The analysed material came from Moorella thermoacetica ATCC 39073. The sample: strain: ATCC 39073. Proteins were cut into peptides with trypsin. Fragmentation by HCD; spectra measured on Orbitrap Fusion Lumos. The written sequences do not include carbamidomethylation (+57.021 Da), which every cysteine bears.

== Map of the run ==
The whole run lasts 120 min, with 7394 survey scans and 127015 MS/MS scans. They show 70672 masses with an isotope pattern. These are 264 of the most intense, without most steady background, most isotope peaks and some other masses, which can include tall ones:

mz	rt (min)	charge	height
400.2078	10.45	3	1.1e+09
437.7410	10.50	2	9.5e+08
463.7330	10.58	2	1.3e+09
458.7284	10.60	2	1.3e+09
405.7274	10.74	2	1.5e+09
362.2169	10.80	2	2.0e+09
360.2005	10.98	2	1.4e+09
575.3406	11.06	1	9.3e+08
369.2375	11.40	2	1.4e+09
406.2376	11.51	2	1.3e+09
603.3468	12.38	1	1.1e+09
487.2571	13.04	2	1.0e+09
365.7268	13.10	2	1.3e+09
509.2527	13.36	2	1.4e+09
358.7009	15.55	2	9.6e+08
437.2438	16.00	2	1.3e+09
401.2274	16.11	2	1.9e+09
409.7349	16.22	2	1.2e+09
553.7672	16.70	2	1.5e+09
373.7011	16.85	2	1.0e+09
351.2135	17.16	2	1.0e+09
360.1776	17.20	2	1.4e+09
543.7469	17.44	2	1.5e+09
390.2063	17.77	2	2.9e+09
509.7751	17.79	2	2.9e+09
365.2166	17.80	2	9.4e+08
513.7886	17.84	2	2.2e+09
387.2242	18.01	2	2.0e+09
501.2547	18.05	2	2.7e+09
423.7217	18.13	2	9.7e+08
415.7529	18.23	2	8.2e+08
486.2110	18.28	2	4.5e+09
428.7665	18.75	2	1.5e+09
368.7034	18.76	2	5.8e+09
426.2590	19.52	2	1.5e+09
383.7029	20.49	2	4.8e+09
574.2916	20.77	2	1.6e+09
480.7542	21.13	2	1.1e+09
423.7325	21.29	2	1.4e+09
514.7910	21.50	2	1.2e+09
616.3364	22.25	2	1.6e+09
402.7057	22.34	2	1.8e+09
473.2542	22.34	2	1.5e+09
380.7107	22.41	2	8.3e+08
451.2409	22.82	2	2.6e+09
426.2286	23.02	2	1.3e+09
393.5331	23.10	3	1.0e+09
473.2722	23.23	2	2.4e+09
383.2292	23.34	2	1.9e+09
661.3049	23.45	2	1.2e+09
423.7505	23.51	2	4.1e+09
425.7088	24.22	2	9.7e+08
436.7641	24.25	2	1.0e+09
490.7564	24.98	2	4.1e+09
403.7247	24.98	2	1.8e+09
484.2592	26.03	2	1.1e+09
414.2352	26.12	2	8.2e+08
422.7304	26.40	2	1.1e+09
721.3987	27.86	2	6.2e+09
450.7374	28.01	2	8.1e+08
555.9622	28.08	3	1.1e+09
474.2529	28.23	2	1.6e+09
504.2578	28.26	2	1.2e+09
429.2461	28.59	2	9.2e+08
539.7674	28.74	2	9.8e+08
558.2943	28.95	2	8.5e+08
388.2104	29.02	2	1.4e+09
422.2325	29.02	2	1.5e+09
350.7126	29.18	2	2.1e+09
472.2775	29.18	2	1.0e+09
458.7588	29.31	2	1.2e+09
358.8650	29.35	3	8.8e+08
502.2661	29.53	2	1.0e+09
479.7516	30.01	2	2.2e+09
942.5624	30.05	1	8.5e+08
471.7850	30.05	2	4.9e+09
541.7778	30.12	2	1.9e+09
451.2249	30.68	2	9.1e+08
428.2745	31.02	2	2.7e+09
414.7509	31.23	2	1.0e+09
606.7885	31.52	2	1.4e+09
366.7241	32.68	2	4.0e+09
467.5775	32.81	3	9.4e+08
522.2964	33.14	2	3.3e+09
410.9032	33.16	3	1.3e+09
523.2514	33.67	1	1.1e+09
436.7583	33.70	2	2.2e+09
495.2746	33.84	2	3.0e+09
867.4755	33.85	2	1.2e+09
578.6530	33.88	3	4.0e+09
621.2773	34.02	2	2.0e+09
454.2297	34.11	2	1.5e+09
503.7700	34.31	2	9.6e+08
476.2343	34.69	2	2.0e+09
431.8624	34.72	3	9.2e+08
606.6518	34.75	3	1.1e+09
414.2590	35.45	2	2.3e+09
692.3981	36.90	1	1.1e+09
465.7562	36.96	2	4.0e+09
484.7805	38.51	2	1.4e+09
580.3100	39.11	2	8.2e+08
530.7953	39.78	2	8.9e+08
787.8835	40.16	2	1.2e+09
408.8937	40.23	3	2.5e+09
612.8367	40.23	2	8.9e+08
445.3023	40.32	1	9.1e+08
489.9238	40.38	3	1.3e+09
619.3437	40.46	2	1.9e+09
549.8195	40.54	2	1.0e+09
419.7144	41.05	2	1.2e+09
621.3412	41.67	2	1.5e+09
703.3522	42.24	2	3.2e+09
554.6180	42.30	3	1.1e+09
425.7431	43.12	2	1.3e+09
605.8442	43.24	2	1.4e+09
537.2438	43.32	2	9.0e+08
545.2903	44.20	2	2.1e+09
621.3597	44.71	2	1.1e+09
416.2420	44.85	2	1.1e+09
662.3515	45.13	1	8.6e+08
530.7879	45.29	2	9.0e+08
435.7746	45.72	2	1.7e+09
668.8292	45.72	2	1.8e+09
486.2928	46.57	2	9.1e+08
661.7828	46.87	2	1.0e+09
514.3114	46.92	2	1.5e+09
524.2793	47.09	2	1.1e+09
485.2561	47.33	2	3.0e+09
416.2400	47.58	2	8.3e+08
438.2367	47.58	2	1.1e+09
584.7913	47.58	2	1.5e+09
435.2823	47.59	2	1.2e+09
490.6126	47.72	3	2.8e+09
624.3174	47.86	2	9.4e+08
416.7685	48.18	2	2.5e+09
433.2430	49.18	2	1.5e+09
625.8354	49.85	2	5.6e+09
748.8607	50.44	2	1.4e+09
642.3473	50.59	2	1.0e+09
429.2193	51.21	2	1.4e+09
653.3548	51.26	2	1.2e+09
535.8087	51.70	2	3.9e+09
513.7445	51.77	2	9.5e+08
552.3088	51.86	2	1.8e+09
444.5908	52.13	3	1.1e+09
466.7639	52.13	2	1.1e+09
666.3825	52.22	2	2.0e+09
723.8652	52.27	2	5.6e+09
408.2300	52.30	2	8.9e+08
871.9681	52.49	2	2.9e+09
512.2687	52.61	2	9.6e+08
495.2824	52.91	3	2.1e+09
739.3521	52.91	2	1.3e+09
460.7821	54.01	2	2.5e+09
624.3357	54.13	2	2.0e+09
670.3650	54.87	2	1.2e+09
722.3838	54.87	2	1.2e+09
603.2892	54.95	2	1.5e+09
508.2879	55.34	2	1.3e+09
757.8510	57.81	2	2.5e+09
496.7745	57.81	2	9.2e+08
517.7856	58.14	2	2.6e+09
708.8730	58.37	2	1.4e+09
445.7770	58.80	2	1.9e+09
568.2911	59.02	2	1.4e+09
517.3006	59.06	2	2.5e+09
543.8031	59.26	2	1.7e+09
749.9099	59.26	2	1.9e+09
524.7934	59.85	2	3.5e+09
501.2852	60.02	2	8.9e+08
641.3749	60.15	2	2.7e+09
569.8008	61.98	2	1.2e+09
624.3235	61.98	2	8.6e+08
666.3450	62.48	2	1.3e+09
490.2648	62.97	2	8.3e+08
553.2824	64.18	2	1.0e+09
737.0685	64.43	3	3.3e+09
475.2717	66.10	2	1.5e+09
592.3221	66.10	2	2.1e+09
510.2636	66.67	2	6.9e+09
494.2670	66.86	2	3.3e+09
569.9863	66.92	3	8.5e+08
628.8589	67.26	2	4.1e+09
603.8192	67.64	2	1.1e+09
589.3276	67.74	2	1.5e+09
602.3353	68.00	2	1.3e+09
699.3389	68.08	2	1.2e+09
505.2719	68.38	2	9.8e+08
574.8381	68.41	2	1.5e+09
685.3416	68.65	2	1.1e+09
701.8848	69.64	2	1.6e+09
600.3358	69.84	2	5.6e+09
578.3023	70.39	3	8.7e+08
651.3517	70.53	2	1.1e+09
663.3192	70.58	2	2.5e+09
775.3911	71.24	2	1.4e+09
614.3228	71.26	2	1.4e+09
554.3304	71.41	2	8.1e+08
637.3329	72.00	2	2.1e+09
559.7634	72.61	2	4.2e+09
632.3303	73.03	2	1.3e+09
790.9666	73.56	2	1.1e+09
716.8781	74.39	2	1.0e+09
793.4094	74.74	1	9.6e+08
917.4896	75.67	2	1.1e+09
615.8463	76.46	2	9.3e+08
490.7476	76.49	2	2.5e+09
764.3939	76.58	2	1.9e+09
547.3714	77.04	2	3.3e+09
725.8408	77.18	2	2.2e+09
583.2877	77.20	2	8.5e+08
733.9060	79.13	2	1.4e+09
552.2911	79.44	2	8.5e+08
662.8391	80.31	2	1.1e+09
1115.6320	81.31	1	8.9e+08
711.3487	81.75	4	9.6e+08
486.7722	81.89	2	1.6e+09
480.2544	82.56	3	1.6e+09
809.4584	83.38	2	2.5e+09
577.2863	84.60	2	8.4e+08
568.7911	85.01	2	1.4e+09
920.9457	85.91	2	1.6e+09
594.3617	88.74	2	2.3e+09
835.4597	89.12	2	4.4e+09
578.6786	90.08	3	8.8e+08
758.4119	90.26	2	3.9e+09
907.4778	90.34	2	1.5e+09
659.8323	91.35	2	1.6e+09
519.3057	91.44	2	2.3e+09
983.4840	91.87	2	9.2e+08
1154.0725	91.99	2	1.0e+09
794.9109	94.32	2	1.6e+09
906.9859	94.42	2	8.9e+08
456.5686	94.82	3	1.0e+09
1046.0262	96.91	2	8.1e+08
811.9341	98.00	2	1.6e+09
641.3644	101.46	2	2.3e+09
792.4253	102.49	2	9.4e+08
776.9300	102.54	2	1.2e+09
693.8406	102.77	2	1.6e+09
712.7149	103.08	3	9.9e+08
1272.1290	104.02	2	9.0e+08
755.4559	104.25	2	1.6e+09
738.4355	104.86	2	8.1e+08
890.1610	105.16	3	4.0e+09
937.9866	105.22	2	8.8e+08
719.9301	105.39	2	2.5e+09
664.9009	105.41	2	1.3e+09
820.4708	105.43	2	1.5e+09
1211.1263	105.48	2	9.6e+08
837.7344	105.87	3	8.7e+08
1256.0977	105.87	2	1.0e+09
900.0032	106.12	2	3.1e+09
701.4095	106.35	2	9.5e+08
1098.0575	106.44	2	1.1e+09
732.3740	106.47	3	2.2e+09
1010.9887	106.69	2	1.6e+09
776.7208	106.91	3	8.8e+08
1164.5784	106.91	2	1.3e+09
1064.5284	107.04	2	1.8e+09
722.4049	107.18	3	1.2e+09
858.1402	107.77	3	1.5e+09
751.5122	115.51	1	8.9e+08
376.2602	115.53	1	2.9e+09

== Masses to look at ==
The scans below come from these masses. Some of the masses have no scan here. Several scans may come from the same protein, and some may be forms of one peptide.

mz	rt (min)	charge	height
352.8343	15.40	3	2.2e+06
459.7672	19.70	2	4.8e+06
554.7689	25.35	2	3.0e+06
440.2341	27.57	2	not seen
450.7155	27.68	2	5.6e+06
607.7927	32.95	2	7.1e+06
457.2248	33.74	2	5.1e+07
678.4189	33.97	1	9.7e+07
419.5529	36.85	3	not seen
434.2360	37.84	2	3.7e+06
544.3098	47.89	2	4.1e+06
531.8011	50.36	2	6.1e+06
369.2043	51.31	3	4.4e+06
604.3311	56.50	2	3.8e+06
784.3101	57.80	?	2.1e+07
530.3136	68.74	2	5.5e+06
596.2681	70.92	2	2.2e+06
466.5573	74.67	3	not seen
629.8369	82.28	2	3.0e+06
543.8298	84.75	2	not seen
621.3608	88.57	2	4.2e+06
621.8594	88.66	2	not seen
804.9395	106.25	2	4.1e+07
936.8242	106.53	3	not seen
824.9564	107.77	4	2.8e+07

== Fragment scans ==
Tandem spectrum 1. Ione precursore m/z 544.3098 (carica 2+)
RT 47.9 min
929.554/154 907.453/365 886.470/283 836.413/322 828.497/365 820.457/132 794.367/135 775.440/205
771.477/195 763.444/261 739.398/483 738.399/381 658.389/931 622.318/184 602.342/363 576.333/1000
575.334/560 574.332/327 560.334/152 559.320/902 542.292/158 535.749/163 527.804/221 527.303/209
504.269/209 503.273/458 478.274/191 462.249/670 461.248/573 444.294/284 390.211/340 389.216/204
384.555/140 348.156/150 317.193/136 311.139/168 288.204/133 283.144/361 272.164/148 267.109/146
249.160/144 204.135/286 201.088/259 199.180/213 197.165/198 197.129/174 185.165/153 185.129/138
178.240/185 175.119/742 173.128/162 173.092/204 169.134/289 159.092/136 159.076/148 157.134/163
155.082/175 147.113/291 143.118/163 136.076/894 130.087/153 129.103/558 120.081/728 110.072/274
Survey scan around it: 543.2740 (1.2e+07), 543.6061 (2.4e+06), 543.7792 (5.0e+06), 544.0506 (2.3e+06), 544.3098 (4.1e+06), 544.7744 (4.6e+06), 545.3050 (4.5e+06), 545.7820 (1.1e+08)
Fragment matches: 175.119 y1 +R; 288.204 y2 +L; 444.294 y4 +GV; 559.320 y5 +N[Deamidated]; 658.389 y6 +V; 771.477 y7 +L; 828.497 y8 +G; 929.554 y9 +T; 159.076 b2 +GT; 542.292 y5-NH3; 272.164 internal TGL
Suggested sequence: GTTGLVN[Deamidated]GVLR - high

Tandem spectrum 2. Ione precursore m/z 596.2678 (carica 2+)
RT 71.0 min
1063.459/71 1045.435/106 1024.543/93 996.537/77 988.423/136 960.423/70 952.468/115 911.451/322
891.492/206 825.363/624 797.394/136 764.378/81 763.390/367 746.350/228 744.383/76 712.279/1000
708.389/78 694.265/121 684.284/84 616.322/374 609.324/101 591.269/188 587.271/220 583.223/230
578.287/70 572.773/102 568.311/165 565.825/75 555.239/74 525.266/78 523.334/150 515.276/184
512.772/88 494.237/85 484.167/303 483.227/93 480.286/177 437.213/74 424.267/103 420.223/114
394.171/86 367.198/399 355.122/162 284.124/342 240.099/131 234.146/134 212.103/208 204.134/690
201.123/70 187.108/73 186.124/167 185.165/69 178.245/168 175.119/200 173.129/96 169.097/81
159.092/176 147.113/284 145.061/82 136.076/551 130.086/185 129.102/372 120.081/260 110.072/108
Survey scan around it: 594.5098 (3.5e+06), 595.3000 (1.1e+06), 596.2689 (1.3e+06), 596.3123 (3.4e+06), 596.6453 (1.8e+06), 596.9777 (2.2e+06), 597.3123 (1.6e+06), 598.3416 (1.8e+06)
Fragment matches: 147.113 y1 +K; 234.146 y2 +S; 420.223 y3 +W; 746.350 y5 +YY; 145.061 b2 +SG; 129.102 y1-H2O; 130.086 y1-NH3; 136.076 imm Y; 159.092 imm W
Suggested sequence: SGGGWYYWSK picked at isotope +1 - medium

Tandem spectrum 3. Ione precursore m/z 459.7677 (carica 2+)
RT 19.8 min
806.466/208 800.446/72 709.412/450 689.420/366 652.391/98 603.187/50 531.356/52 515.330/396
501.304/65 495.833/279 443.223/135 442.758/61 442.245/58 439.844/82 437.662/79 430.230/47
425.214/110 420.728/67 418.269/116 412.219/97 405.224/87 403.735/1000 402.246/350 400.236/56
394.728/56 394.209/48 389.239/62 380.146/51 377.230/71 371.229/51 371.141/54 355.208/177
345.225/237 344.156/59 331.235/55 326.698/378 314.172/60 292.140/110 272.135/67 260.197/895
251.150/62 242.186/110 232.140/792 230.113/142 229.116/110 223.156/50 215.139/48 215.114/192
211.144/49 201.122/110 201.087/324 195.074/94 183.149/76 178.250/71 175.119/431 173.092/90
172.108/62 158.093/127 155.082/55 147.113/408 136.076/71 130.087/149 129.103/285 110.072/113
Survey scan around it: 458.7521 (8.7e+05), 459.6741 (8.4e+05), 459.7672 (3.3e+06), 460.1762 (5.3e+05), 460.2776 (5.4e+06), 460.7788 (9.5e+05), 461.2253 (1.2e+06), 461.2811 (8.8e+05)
Fragment matches: 147.113 y1 +K; 260.197 y2 +I; 331.235 y3 +A; 418.269 y4 +S; 531.356 y5 +L; 689.420 y7 +GT; 230.113 b2 +TQ; 129.103 y1-H2O; 130.087 y1-NH3; 242.186 y2-H2O; 201.122 y4-NH3²⁺; 800.446 y8-NH3; 400.236 y8-H2O²⁺
Suggested sequence: TQGTLSAIK - high
Probable second peptide in the scan: LPGHLGAVR (2+, m/z 460.28): 175.119 y1; 211.144 b2; 345.225 y3; 402.246 y4; 405.224 b4; 515.330 y5; 652.391 y6; 709.412 y7; 806.466 y8

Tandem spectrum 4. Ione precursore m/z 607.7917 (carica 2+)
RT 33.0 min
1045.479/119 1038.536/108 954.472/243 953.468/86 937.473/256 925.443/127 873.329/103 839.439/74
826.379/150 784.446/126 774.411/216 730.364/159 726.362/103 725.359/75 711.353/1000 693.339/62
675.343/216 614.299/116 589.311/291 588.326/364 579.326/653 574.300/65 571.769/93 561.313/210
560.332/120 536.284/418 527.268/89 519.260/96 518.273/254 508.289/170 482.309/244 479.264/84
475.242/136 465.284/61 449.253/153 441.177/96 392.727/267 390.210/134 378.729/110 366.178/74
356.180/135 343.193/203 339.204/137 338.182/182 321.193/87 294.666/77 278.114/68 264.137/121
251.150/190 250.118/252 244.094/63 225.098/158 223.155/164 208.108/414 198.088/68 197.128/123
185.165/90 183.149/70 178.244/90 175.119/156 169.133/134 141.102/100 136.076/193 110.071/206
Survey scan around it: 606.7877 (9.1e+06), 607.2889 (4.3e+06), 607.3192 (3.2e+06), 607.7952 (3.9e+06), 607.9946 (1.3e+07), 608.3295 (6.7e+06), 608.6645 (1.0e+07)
Fragment matches: 175.119 y1 +R; 574.300 y5; 675.343 y6 +T; 774.411 y7 +V; 937.473 y8 +Y; 278.114 b2 +NY; 441.177 b3 +Y; 250.118 a2; 136.076 imm Y
Suggested sequence: NYYVTGDQVR - fairly high
Probable second peptide in the scan: HLSHLPVIVDPSHGTGR (3+, m/z 608.00): 251.150 b2; 338.182 b3; 390.210 y4; 475.242 b4; 527.268 y5; 588.326 b5; 614.299 y6; 711.353 y7; 784.446 b7; 826.379 y8; 925.443 y9; 1038.536 y10

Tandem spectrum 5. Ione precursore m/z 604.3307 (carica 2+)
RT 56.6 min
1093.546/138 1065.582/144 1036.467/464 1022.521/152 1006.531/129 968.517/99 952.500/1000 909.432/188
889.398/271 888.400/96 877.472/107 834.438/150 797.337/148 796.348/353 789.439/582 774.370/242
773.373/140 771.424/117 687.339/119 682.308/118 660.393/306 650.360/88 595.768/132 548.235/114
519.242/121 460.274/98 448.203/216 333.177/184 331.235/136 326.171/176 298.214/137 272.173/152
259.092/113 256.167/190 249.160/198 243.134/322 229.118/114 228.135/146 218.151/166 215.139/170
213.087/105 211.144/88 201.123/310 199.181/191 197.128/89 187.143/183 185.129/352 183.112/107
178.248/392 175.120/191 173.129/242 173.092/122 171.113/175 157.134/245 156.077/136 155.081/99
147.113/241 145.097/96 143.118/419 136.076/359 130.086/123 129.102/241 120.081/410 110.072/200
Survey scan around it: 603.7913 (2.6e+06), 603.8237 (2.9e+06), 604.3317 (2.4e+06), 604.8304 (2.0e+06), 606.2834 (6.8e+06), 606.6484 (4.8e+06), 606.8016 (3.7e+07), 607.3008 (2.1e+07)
Fragment matches: 147.113 y1 +K; 218.151 y2 +A; 331.235 y3 +L; 460.274 y4 +E; 660.393 y6 +TV; 789.439 y7 +E; 952.500 y8 +Y; 1065.582 y9 +I; 256.167 b3 +AAI; 129.102 y1-H2O; 130.086 y1-NH3; 201.123 y2-NH3; 771.424 y7-H2O; 136.076 imm Y
Suggested sequence: AAIYETVELAK - high

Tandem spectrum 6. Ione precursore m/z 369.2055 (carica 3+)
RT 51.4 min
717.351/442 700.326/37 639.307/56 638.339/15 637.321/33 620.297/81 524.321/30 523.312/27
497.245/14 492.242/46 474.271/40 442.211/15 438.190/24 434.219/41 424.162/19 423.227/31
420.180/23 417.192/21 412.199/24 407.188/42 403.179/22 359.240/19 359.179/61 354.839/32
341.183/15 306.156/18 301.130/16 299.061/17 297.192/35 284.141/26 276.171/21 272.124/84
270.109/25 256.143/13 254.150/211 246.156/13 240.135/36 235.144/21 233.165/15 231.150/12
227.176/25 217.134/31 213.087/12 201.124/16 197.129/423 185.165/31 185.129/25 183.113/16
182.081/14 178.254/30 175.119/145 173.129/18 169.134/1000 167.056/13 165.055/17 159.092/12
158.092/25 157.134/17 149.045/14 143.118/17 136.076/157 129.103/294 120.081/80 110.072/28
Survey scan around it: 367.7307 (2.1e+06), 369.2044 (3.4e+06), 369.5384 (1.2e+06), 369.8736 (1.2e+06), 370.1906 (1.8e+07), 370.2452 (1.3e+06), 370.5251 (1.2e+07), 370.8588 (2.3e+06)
Fragment matches: 175.119 y1 +R; 306.156 y2 +M; 434.219 y3 +Q; 620.297 y4 +W; 717.351 y5 +P; 359.179 y5²⁺; 423.227 y6²⁺ +K; 158.092 y1-NH3; 417.192 y3-NH3; 700.326 y5-NH3; 235.144 b4-NH3²⁺; 233.165 a2; 412.199 internal PWQ; 120.081 imm F; 159.092 imm W
Suggested sequence: LFKPWQMR - high

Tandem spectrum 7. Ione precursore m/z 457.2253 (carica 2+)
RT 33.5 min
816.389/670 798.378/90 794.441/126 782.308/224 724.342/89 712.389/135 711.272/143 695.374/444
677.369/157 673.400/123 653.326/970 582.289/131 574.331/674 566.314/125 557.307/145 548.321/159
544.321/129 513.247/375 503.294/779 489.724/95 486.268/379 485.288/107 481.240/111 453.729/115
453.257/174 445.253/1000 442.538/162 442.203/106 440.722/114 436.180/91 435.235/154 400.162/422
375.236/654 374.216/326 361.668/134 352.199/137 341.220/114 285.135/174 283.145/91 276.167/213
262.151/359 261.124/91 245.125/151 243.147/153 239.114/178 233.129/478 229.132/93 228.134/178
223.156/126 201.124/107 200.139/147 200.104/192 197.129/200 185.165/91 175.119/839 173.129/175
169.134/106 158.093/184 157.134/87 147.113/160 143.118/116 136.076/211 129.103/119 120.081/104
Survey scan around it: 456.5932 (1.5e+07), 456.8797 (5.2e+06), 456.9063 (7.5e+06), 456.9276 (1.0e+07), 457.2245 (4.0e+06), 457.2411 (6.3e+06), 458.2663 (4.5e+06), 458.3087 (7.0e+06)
Fragment matches: no ion series assigned
Suggested sequence: none found
Seems to contain ions of: LTHTLEVAQISR (3+, m/z 456.59): 175.119 y1; 262.151 y2; 352.199 b3; 375.236 y3; 503.294 y4; 574.331 y5; 673.400 y6; 695.374 b6; 794.441 b7

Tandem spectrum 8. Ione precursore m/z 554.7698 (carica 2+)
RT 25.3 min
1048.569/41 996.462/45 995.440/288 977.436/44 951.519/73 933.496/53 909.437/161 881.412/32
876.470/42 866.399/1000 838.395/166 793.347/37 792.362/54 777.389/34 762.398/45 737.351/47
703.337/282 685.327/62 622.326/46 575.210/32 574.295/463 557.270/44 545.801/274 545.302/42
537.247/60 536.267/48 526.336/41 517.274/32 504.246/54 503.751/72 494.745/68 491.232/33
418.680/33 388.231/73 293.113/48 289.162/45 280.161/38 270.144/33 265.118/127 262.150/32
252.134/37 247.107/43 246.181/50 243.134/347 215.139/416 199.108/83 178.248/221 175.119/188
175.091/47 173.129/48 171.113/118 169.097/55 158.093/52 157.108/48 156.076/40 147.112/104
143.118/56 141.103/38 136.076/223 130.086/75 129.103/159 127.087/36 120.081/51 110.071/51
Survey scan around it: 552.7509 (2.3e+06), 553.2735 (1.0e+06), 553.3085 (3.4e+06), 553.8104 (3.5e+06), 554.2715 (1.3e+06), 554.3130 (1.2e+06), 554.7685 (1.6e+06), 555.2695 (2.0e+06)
Fragment matches: 175.119 y1 +R; 289.162 y2 +N; 388.231 y3 +V; 517.274 y4 +E; 574.295 y5 +G; 703.337 y6 +E; 866.399 y7 +Y; 995.440 y8 +E; 243.134 b2 +IE; 157.108 y1-H2O; 158.093 y1-NH3; 557.270 y5-NH3; 685.327 y6-H2O; 977.436 y8-H2O; 215.139 a2; 265.118 internal EY-CO; 293.113 internal EY; 136.076 imm Y
Suggested sequence: IEYEGEVNR - high

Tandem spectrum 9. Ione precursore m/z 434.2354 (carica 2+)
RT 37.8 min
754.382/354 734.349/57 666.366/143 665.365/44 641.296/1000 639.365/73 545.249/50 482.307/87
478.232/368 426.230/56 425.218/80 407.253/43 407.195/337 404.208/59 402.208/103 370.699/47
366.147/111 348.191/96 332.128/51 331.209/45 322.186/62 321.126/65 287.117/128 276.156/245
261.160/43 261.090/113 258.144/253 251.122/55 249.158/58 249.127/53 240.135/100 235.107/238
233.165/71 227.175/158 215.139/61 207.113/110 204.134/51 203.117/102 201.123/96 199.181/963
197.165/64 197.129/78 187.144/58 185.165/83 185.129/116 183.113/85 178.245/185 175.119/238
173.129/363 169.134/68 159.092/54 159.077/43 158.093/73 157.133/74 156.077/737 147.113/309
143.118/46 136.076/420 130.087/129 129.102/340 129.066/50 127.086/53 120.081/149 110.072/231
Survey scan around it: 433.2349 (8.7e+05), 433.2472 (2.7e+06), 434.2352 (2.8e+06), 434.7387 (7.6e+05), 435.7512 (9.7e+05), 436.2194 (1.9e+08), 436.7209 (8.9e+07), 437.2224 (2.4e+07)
Fragment matches: 147.113 y1 +K; 276.156 y2 +E; 407.195 y3 +M; 478.232 y4 +A; 641.296 y5 +Y; 754.382 y6 +L; 227.175 b2 +LL; 129.102 y1-H2O; 130.087 y1-NH3; 258.144 y2-H2O; 199.181 a2; 207.113 internal YA-CO; 235.107 internal YA; 261.090 internal ME; 332.128 internal AME; 348.191 internal LYA; 366.147 internal YAM; 136.076 imm Y
Suggested sequence: LLYAMEK - high

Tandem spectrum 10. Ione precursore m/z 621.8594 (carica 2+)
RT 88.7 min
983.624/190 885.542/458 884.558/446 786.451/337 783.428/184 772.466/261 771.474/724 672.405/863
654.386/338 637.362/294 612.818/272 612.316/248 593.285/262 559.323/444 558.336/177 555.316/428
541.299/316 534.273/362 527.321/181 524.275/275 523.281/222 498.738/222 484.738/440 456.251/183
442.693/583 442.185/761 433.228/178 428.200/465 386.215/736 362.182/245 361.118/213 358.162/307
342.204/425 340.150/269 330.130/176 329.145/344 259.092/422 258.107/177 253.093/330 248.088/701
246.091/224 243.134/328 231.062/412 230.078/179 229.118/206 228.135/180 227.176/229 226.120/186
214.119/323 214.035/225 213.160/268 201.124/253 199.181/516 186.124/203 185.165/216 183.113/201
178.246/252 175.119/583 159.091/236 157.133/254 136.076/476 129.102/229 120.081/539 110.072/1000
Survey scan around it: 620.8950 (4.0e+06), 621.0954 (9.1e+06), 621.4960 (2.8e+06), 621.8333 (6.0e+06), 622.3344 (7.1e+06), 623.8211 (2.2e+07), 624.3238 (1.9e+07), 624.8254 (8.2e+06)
Fragment matches: 175.119 y1 +R; 559.323 y5; 672.405 y6 +I; 771.474 y7 +V; 884.558 y8 +L; 983.624 y9 +V; 259.092 b2 +EE; 358.162 b3 +V; 340.150 b3-H2O; 342.204 internal EVL
Suggested sequence: EEVLVIAEALR picked at isotope +1 - high

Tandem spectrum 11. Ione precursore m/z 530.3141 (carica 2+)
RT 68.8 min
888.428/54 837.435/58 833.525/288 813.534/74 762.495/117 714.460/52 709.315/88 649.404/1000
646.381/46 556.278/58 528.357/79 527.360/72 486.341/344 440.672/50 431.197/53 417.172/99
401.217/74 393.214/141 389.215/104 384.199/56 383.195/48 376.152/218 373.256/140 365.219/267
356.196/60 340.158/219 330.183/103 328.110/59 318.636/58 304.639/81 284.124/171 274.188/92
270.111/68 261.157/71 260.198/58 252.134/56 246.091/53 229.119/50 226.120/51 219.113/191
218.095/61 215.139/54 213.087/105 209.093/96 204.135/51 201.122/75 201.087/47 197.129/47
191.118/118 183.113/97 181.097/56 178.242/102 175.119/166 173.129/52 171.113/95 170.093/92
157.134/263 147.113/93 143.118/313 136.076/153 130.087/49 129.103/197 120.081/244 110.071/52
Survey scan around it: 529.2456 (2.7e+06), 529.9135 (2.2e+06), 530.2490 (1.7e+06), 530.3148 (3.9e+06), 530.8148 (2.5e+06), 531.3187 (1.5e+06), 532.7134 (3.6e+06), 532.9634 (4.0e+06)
Fragment matches: 175.119 y1 +R; 274.188 y2 +V; 373.256 y3 +V; 486.341 y4 +L; 649.404 y5 +Y; 762.495 y6 +I; 833.525 y7 +A; 209.093 b2-H2O; 393.214 b4-H2O; 556.278 b5-H2O; 136.076 imm Y
Suggested sequence: EPAIYLVVR - high

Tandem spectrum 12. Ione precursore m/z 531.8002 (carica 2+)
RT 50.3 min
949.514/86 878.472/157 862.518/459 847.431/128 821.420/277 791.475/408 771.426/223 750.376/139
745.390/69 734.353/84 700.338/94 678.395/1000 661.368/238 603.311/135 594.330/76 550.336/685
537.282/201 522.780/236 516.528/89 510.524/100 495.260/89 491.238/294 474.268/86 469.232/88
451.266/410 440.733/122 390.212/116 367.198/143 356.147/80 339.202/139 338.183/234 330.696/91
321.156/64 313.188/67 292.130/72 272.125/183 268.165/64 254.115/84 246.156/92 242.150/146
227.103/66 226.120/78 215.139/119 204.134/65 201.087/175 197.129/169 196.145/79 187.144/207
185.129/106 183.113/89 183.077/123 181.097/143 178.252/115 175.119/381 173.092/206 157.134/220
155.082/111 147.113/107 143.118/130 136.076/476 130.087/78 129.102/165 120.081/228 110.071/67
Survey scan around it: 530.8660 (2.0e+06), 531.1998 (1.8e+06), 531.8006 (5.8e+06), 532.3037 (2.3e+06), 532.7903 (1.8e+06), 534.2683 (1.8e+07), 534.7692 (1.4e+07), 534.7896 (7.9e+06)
Fragment matches: 175.119 y1 +R; 338.183 y2 +Y; 451.266 y3 +I; 550.336 y4 +V; 678.395 y5 +Q; 791.475 y6 +L; 862.518 y7 +A; 201.087 b2 +EA; 272.125 b3 +A; 321.156 y2-NH3; 661.368 y5-NH3; 183.077 b2-H2O; 254.115 b3-H2O; 367.198 b4-H2O; 495.260 b5-H2O; 594.330 b6-H2O; 173.092 a2; 157.134 internal AL-CO; 185.129 internal AL; 242.150 internal LQ; 313.188 internal ALQ; 136.076 imm Y
Suggested sequence: EAALQVIYR - high

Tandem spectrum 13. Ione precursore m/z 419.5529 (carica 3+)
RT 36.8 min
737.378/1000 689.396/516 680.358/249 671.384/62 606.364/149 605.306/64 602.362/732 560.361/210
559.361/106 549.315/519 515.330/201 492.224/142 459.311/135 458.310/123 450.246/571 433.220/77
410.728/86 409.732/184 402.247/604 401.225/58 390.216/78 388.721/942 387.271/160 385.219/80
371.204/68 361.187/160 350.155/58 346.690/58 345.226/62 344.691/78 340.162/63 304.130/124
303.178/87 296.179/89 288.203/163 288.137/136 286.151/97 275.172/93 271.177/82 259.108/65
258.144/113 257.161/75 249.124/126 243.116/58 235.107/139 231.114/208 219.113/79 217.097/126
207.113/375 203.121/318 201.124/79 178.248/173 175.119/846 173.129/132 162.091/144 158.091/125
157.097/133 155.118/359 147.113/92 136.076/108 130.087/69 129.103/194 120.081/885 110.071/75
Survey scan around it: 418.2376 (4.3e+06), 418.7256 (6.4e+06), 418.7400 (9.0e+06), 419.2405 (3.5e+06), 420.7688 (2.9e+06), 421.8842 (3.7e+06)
Fragment matches: 175.119 y1 +R; 361.187 y3 +AD; 492.224 y4 +M; 605.306 y5 +L; 340.162 b3 +TTH; 158.091 y1-NH3; 450.246 y8-H2O²⁺; 110.071 imm H
Suggested sequence: TTHLAQLMADR - medium

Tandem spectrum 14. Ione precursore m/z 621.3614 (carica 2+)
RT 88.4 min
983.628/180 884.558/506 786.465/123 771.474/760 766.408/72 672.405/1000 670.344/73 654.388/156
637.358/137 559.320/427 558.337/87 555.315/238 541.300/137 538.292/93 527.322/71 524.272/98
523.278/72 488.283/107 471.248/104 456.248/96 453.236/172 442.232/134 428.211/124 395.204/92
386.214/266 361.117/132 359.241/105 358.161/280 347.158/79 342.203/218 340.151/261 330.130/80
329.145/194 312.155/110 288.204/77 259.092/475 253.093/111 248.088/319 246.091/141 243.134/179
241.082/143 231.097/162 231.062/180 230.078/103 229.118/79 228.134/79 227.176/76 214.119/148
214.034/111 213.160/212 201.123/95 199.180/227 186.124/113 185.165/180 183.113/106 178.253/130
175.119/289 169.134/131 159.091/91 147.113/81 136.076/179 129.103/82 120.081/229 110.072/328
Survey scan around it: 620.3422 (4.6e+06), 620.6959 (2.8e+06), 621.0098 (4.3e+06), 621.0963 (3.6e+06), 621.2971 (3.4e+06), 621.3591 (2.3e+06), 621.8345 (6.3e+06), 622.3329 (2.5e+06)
Fragment matches: 175.119 y1 +R; 288.204 y2 +L; 359.241 y3 +A; 488.283 y4 +E; 559.320 y5 +A; 672.405 y6 +I; 771.474 y7 +V; 884.558 y8 +L; 983.628 y9 +V; 259.092 b2 +EE; 358.161 b3 +V; 471.248 b4 +L; 654.388 y6-H2O; 241.082 b2-H2O; 340.151 b3-H2O; 453.236 b4-H2O; 231.097 a2; 185.165 internal VL-CO; 201.123 internal EV-CO; 213.160 internal VL; 229.118 internal EV
Suggested sequence: EEVLVIAEALR - high
Probable second peptide in the scan: LIDNVVLEVND (2+, m/z 621.84): 227.176 b2; 248.088 y2; 342.203 b3; 347.158 y3; 456.248 b4; 555.315 b5

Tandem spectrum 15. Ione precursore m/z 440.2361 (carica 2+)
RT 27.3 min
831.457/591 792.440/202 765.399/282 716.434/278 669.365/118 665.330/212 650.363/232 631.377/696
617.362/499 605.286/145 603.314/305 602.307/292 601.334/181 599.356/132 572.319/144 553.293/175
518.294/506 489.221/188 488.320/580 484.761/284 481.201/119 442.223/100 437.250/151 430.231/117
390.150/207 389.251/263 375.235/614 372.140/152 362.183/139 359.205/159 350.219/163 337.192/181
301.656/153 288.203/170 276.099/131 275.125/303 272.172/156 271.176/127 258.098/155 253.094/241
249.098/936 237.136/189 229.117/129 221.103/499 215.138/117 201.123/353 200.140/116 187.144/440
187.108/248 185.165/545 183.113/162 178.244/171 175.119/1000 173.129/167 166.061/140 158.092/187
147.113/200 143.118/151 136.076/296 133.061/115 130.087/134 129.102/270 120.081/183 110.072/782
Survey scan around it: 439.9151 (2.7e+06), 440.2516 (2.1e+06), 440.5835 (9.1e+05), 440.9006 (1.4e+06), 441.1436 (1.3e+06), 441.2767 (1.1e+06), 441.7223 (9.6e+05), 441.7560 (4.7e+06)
Fragment matches: 175.119 y1 +R; 288.203 y2 +I; 389.251 y3 +T; 518.294 y4 +E; 631.377 y5 +L; 249.098 b2 +[Gln->pyro-Glu]-QH; 362.183 b3 +L; 158.092 y1-NH3; 271.176 y2-NH3; 221.103 a2; 110.072 imm H
Suggested sequence: [Gln->pyro-Glu]-QHLETIR - fairly high
Probable second peptide in the scan: LVHHDVELSLR (3+, m/z 439.91): 350.219 b3; 375.235 y3; 488.320 y4; 602.307 b5; 617.362 y5; 716.434 y6; 831.457 y7

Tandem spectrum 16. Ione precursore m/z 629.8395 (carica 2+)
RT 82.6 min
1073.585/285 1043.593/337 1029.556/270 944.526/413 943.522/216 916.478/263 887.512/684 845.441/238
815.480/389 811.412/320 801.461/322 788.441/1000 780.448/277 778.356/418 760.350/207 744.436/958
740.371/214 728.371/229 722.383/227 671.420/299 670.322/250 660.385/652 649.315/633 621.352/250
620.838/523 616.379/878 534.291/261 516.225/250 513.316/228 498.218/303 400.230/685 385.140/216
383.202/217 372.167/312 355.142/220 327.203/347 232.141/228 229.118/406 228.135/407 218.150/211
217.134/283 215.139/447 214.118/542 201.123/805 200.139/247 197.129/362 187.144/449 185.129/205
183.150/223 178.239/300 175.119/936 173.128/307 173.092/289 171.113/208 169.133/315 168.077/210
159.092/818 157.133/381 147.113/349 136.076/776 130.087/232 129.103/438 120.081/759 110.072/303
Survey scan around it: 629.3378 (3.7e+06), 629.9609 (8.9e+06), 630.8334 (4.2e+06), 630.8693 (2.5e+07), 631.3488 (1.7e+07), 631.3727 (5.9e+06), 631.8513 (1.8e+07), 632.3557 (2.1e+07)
Fragment matches: 175.119 y1 +R; 400.230 y3 +PQ; 513.316 y4 +L; 660.385 y5 +F; 788.441 y6 +Q; 887.512 y7 +V; 1073.585 y8 +W; 372.167 b3 +QGW; 383.202 y3-NH3; 168.077 b2-H2O; 355.142 b3-NH3; 620.838 parent-H2O²⁺; 120.081 imm F; 159.092 imm W
Suggested sequence: QGWVQFLPQR - high

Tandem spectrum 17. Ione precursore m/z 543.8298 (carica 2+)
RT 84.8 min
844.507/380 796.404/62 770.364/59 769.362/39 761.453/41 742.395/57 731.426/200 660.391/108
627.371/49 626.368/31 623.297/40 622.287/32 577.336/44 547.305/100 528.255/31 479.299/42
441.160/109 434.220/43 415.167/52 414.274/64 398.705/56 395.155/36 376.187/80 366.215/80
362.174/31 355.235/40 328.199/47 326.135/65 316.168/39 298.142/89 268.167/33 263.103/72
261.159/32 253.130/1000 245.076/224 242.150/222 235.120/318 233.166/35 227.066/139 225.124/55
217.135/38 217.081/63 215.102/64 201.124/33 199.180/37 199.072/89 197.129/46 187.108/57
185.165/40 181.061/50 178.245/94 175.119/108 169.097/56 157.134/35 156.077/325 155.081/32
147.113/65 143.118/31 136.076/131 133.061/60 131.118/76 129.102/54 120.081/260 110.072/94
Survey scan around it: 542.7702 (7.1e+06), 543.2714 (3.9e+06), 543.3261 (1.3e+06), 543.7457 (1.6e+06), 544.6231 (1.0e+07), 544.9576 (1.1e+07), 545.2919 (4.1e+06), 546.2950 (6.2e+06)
Fragment matches: 175.119 y1 +R; 434.220 y4 +MGA; 547.305 y5 +L; 660.391 y6 +I; 731.426 y7 +A; 366.215 y7²⁺; 844.507 y8 +L; 242.150 b2 +LQ; 355.235 b3 +L; 225.124 b2-NH3
Suggested sequence: LQLAILMGAR picked at isotope +1 - high

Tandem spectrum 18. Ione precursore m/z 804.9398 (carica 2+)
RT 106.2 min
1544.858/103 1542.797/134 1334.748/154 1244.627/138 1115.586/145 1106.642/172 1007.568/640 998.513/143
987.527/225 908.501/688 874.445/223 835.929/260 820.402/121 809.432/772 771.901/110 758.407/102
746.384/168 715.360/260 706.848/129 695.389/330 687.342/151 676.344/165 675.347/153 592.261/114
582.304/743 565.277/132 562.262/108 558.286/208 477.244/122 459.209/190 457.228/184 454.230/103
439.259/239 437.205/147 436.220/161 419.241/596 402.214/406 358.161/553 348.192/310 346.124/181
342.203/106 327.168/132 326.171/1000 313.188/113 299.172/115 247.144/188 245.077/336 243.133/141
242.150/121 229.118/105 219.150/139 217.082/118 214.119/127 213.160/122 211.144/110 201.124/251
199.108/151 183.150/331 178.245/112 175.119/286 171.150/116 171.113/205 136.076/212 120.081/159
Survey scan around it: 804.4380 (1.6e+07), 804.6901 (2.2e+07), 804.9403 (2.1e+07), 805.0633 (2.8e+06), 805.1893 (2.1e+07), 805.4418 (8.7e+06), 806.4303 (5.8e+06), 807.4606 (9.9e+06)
Fragment matches: no ion series assigned
Suggested sequence: no reliable match

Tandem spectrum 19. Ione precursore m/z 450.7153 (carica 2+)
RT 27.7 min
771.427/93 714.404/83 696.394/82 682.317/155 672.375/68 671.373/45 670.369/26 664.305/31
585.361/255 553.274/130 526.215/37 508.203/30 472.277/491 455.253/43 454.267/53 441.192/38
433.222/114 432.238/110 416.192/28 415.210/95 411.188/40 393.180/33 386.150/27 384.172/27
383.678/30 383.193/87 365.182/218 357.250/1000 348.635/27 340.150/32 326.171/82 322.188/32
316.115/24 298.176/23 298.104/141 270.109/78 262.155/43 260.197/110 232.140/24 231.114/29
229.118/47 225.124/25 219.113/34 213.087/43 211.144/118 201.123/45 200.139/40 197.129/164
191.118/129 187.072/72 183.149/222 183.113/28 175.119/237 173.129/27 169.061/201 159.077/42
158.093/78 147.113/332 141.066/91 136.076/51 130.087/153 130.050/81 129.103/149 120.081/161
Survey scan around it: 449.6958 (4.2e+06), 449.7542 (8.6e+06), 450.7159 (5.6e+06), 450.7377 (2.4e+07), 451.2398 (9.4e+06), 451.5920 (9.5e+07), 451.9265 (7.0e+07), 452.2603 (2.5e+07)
Fragment matches: 175.119 y1 +R; 232.140 y2 +G; 553.274 y5 +GYT; 682.317 y6 +E; 219.113 b2 +AF; 158.093 y1-NH3; 664.305 y6-H2O; 191.118 a2; 120.081 imm F; 136.076 imm Y
Suggested sequence: AFEGYTGR - fairly high
Probable second peptide in the scan: EGEIDPIK (2+, m/z 450.74): 147.113 y1; 187.072 b2; 260.197 y2; 316.115 b3; 357.250 y3; 472.277 y4; 585.361 y5; 714.404 y6; 771.427 y7

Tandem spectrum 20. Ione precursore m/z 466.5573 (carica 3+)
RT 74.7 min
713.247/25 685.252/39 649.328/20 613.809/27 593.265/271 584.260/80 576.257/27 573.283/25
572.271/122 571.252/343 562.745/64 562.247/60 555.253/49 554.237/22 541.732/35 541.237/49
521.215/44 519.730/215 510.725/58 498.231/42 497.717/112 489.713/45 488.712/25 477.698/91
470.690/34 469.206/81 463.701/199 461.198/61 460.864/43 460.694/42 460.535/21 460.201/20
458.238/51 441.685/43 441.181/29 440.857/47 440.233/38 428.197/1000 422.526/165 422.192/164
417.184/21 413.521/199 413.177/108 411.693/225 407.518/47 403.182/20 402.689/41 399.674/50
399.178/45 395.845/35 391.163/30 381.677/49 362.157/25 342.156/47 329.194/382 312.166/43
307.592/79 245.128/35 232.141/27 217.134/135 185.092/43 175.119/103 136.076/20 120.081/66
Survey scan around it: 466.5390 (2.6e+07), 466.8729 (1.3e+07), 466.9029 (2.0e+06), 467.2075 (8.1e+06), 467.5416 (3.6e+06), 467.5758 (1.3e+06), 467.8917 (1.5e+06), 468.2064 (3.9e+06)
Fragment matches: no ion series assigned
Suggested sequence: no confident match

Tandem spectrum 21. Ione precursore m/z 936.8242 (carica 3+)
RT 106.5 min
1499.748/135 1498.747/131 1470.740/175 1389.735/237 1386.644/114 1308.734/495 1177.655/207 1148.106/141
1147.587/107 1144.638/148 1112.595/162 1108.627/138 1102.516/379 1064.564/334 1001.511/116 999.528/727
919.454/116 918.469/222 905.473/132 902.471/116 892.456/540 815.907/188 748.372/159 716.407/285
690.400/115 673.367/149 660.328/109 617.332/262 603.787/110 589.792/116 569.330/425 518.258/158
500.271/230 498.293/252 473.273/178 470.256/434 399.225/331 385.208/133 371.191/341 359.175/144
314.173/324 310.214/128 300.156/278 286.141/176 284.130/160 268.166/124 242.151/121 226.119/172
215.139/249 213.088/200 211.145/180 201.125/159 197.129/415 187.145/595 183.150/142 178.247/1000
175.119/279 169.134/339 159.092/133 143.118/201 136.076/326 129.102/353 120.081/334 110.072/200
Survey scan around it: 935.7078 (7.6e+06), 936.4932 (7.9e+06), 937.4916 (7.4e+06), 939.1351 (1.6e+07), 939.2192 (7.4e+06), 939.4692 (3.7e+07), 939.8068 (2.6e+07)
Fragment matches: 175.119 y1 +R; 690.400 y6; 902.471 y8 +PD; 999.528 y9 +P; 500.271 y9²⁺; 1112.595 y10 +L; 1308.734 y12 +PV; 1102.516 b10; 1498.747 b13 +PWL; 1001.511 b18²⁺; 673.367 y6-NH3; 1470.740 a13; 310.214 internal LPV; 120.081 imm F; 159.092 imm W; 1499.748 b13 13C
Suggested sequence: AGEFRPDSLEPWLPVLPPDLMVTAR picked at isotope +2 - fairly high

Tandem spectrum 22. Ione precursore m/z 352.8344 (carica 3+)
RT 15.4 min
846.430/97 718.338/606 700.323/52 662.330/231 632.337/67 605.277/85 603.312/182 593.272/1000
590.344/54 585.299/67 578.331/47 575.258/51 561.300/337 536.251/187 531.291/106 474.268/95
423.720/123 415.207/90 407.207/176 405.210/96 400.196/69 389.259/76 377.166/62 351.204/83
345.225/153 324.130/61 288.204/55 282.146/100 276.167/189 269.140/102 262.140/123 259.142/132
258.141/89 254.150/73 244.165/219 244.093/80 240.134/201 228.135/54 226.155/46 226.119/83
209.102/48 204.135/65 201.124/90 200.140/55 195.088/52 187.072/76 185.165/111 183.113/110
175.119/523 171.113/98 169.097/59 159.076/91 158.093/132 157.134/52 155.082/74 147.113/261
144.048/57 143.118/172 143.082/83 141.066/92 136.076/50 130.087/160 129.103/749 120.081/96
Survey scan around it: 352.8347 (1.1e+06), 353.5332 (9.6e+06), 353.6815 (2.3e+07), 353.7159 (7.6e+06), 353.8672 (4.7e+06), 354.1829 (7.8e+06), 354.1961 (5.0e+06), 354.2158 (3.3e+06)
Fragment matches: 175.119 y1 +R; 531.291 y4 +NIE; 662.330 y5 +M; 400.196 y6²⁺ +H; 187.072 b2 +AD; 158.093 y1-NH3; 159.076 a2
Suggested sequence: ADAHMNIER - fairly high

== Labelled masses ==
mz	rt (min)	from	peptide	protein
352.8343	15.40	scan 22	ADAHMNIER	Nucleotidyltransferase (Q2RGB9)
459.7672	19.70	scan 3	TQGTLSAIK	Peptidase M41 (Q2RLN2)
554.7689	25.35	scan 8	IEYEGEVNR	Nucleotidyltransferase (Q2RGB9)
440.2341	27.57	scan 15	[Gln->pyro-Glu]-QHLETIR	Nucleotidyltransferase (Q2RGB9)
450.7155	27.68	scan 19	AFEGYTGR	Nucleotidyltransferase (Q2RGB9)
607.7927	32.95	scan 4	NYYVTGDQVR	Peptidase M41 (Q2RLN2)
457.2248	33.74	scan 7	unassigned	-
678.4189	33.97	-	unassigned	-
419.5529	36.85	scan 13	TTHLAQLMADR (uncertain)	16S rRNA (cytosine(967)-C(5))-methyltransferase (Q2RK22), if the peptide is right
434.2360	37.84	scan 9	LLYAMEK	Formate hydrogenlyase maturation HycH (Q2RGG7)
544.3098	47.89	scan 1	GTTGLVN[Deamidated]GVLR	16S rRNA (cytosine(967)-C(5))-methyltransferase (Q2RK22)
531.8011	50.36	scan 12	EAALQVIYR	16S rRNA (cytosine(967)-C(5))-methyltransferase (Q2RK22)
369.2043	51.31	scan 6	LFKPWQMR	Peptidase M41 (Q2RLN2)
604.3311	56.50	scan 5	AAIYETVELAK	16S rRNA (cytosine(967)-C(5))-methyltransferase (Q2RK22)
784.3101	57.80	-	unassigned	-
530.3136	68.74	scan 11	EPAIYLVVR	Formate hydrogenlyase maturation HycH (Q2RGG7)
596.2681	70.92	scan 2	SGGGWYYWSK picked at isotope +1 (uncertain)	Nucleotidyltransferase (Q2RGB9), if the peptide is right
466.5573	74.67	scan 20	unassigned	-
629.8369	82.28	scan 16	QGWVQFLPQR	16S rRNA (cytosine(967)-C(5))-methyltransferase (Q2RK22)
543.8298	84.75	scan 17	LQLAILMGAR picked at isotope +1	16S rRNA (cytosine(967)-C(5))-methyltransferase (Q2RK22)
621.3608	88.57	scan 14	EEVLVIAEALR	Peptidase M41 (Q2RLN2)
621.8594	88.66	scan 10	EEVLVIAEALR picked at isotope +1	Peptidase M41 (Q2RLN2)
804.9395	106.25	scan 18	unassigned	-
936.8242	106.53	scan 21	AGEFRPDSLEPWLPVLPPDLMVTAR picked at isotope +2	16S rRNA (cytosine(967)-C(5))-methyltransferase (Q2RK22)
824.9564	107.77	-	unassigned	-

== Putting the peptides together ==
- Scans 1, 5, 12, 16, 17 and 21: 6 peptides of 16S rRNA (cytosine(967)-C(5))-methyltransferase (Moth_0900, Q2RK22). These scans cover residues 12-20, 103-113, 119-129, 366-375 and 407-441 of its 457 residues. Scan 13 may belong here too.
- Scans 3, 4, 6, 10 and 14: 4 peptides of Peptidase M41 (Moth_0323, Q2RLN2). These scans cover residues 95-102, 123-131, 215-225 and 227-236 of its 243 residues.
- Scans 8, 15, 19 and 22: 4 peptides of Nucleotidyltransferase (Moth_2233, Q2RGB9). These scans cover residues 29-37, 56-62, 225-232 and 293-301 of its 309 residues. Scan 2 may belong here too.
- Scans 9 and 11: 2 peptides of Formate hydrogenlyase maturation HycH (Moth_2183, Q2RGG7). These scans cover residues 115-130 of its 146 residues.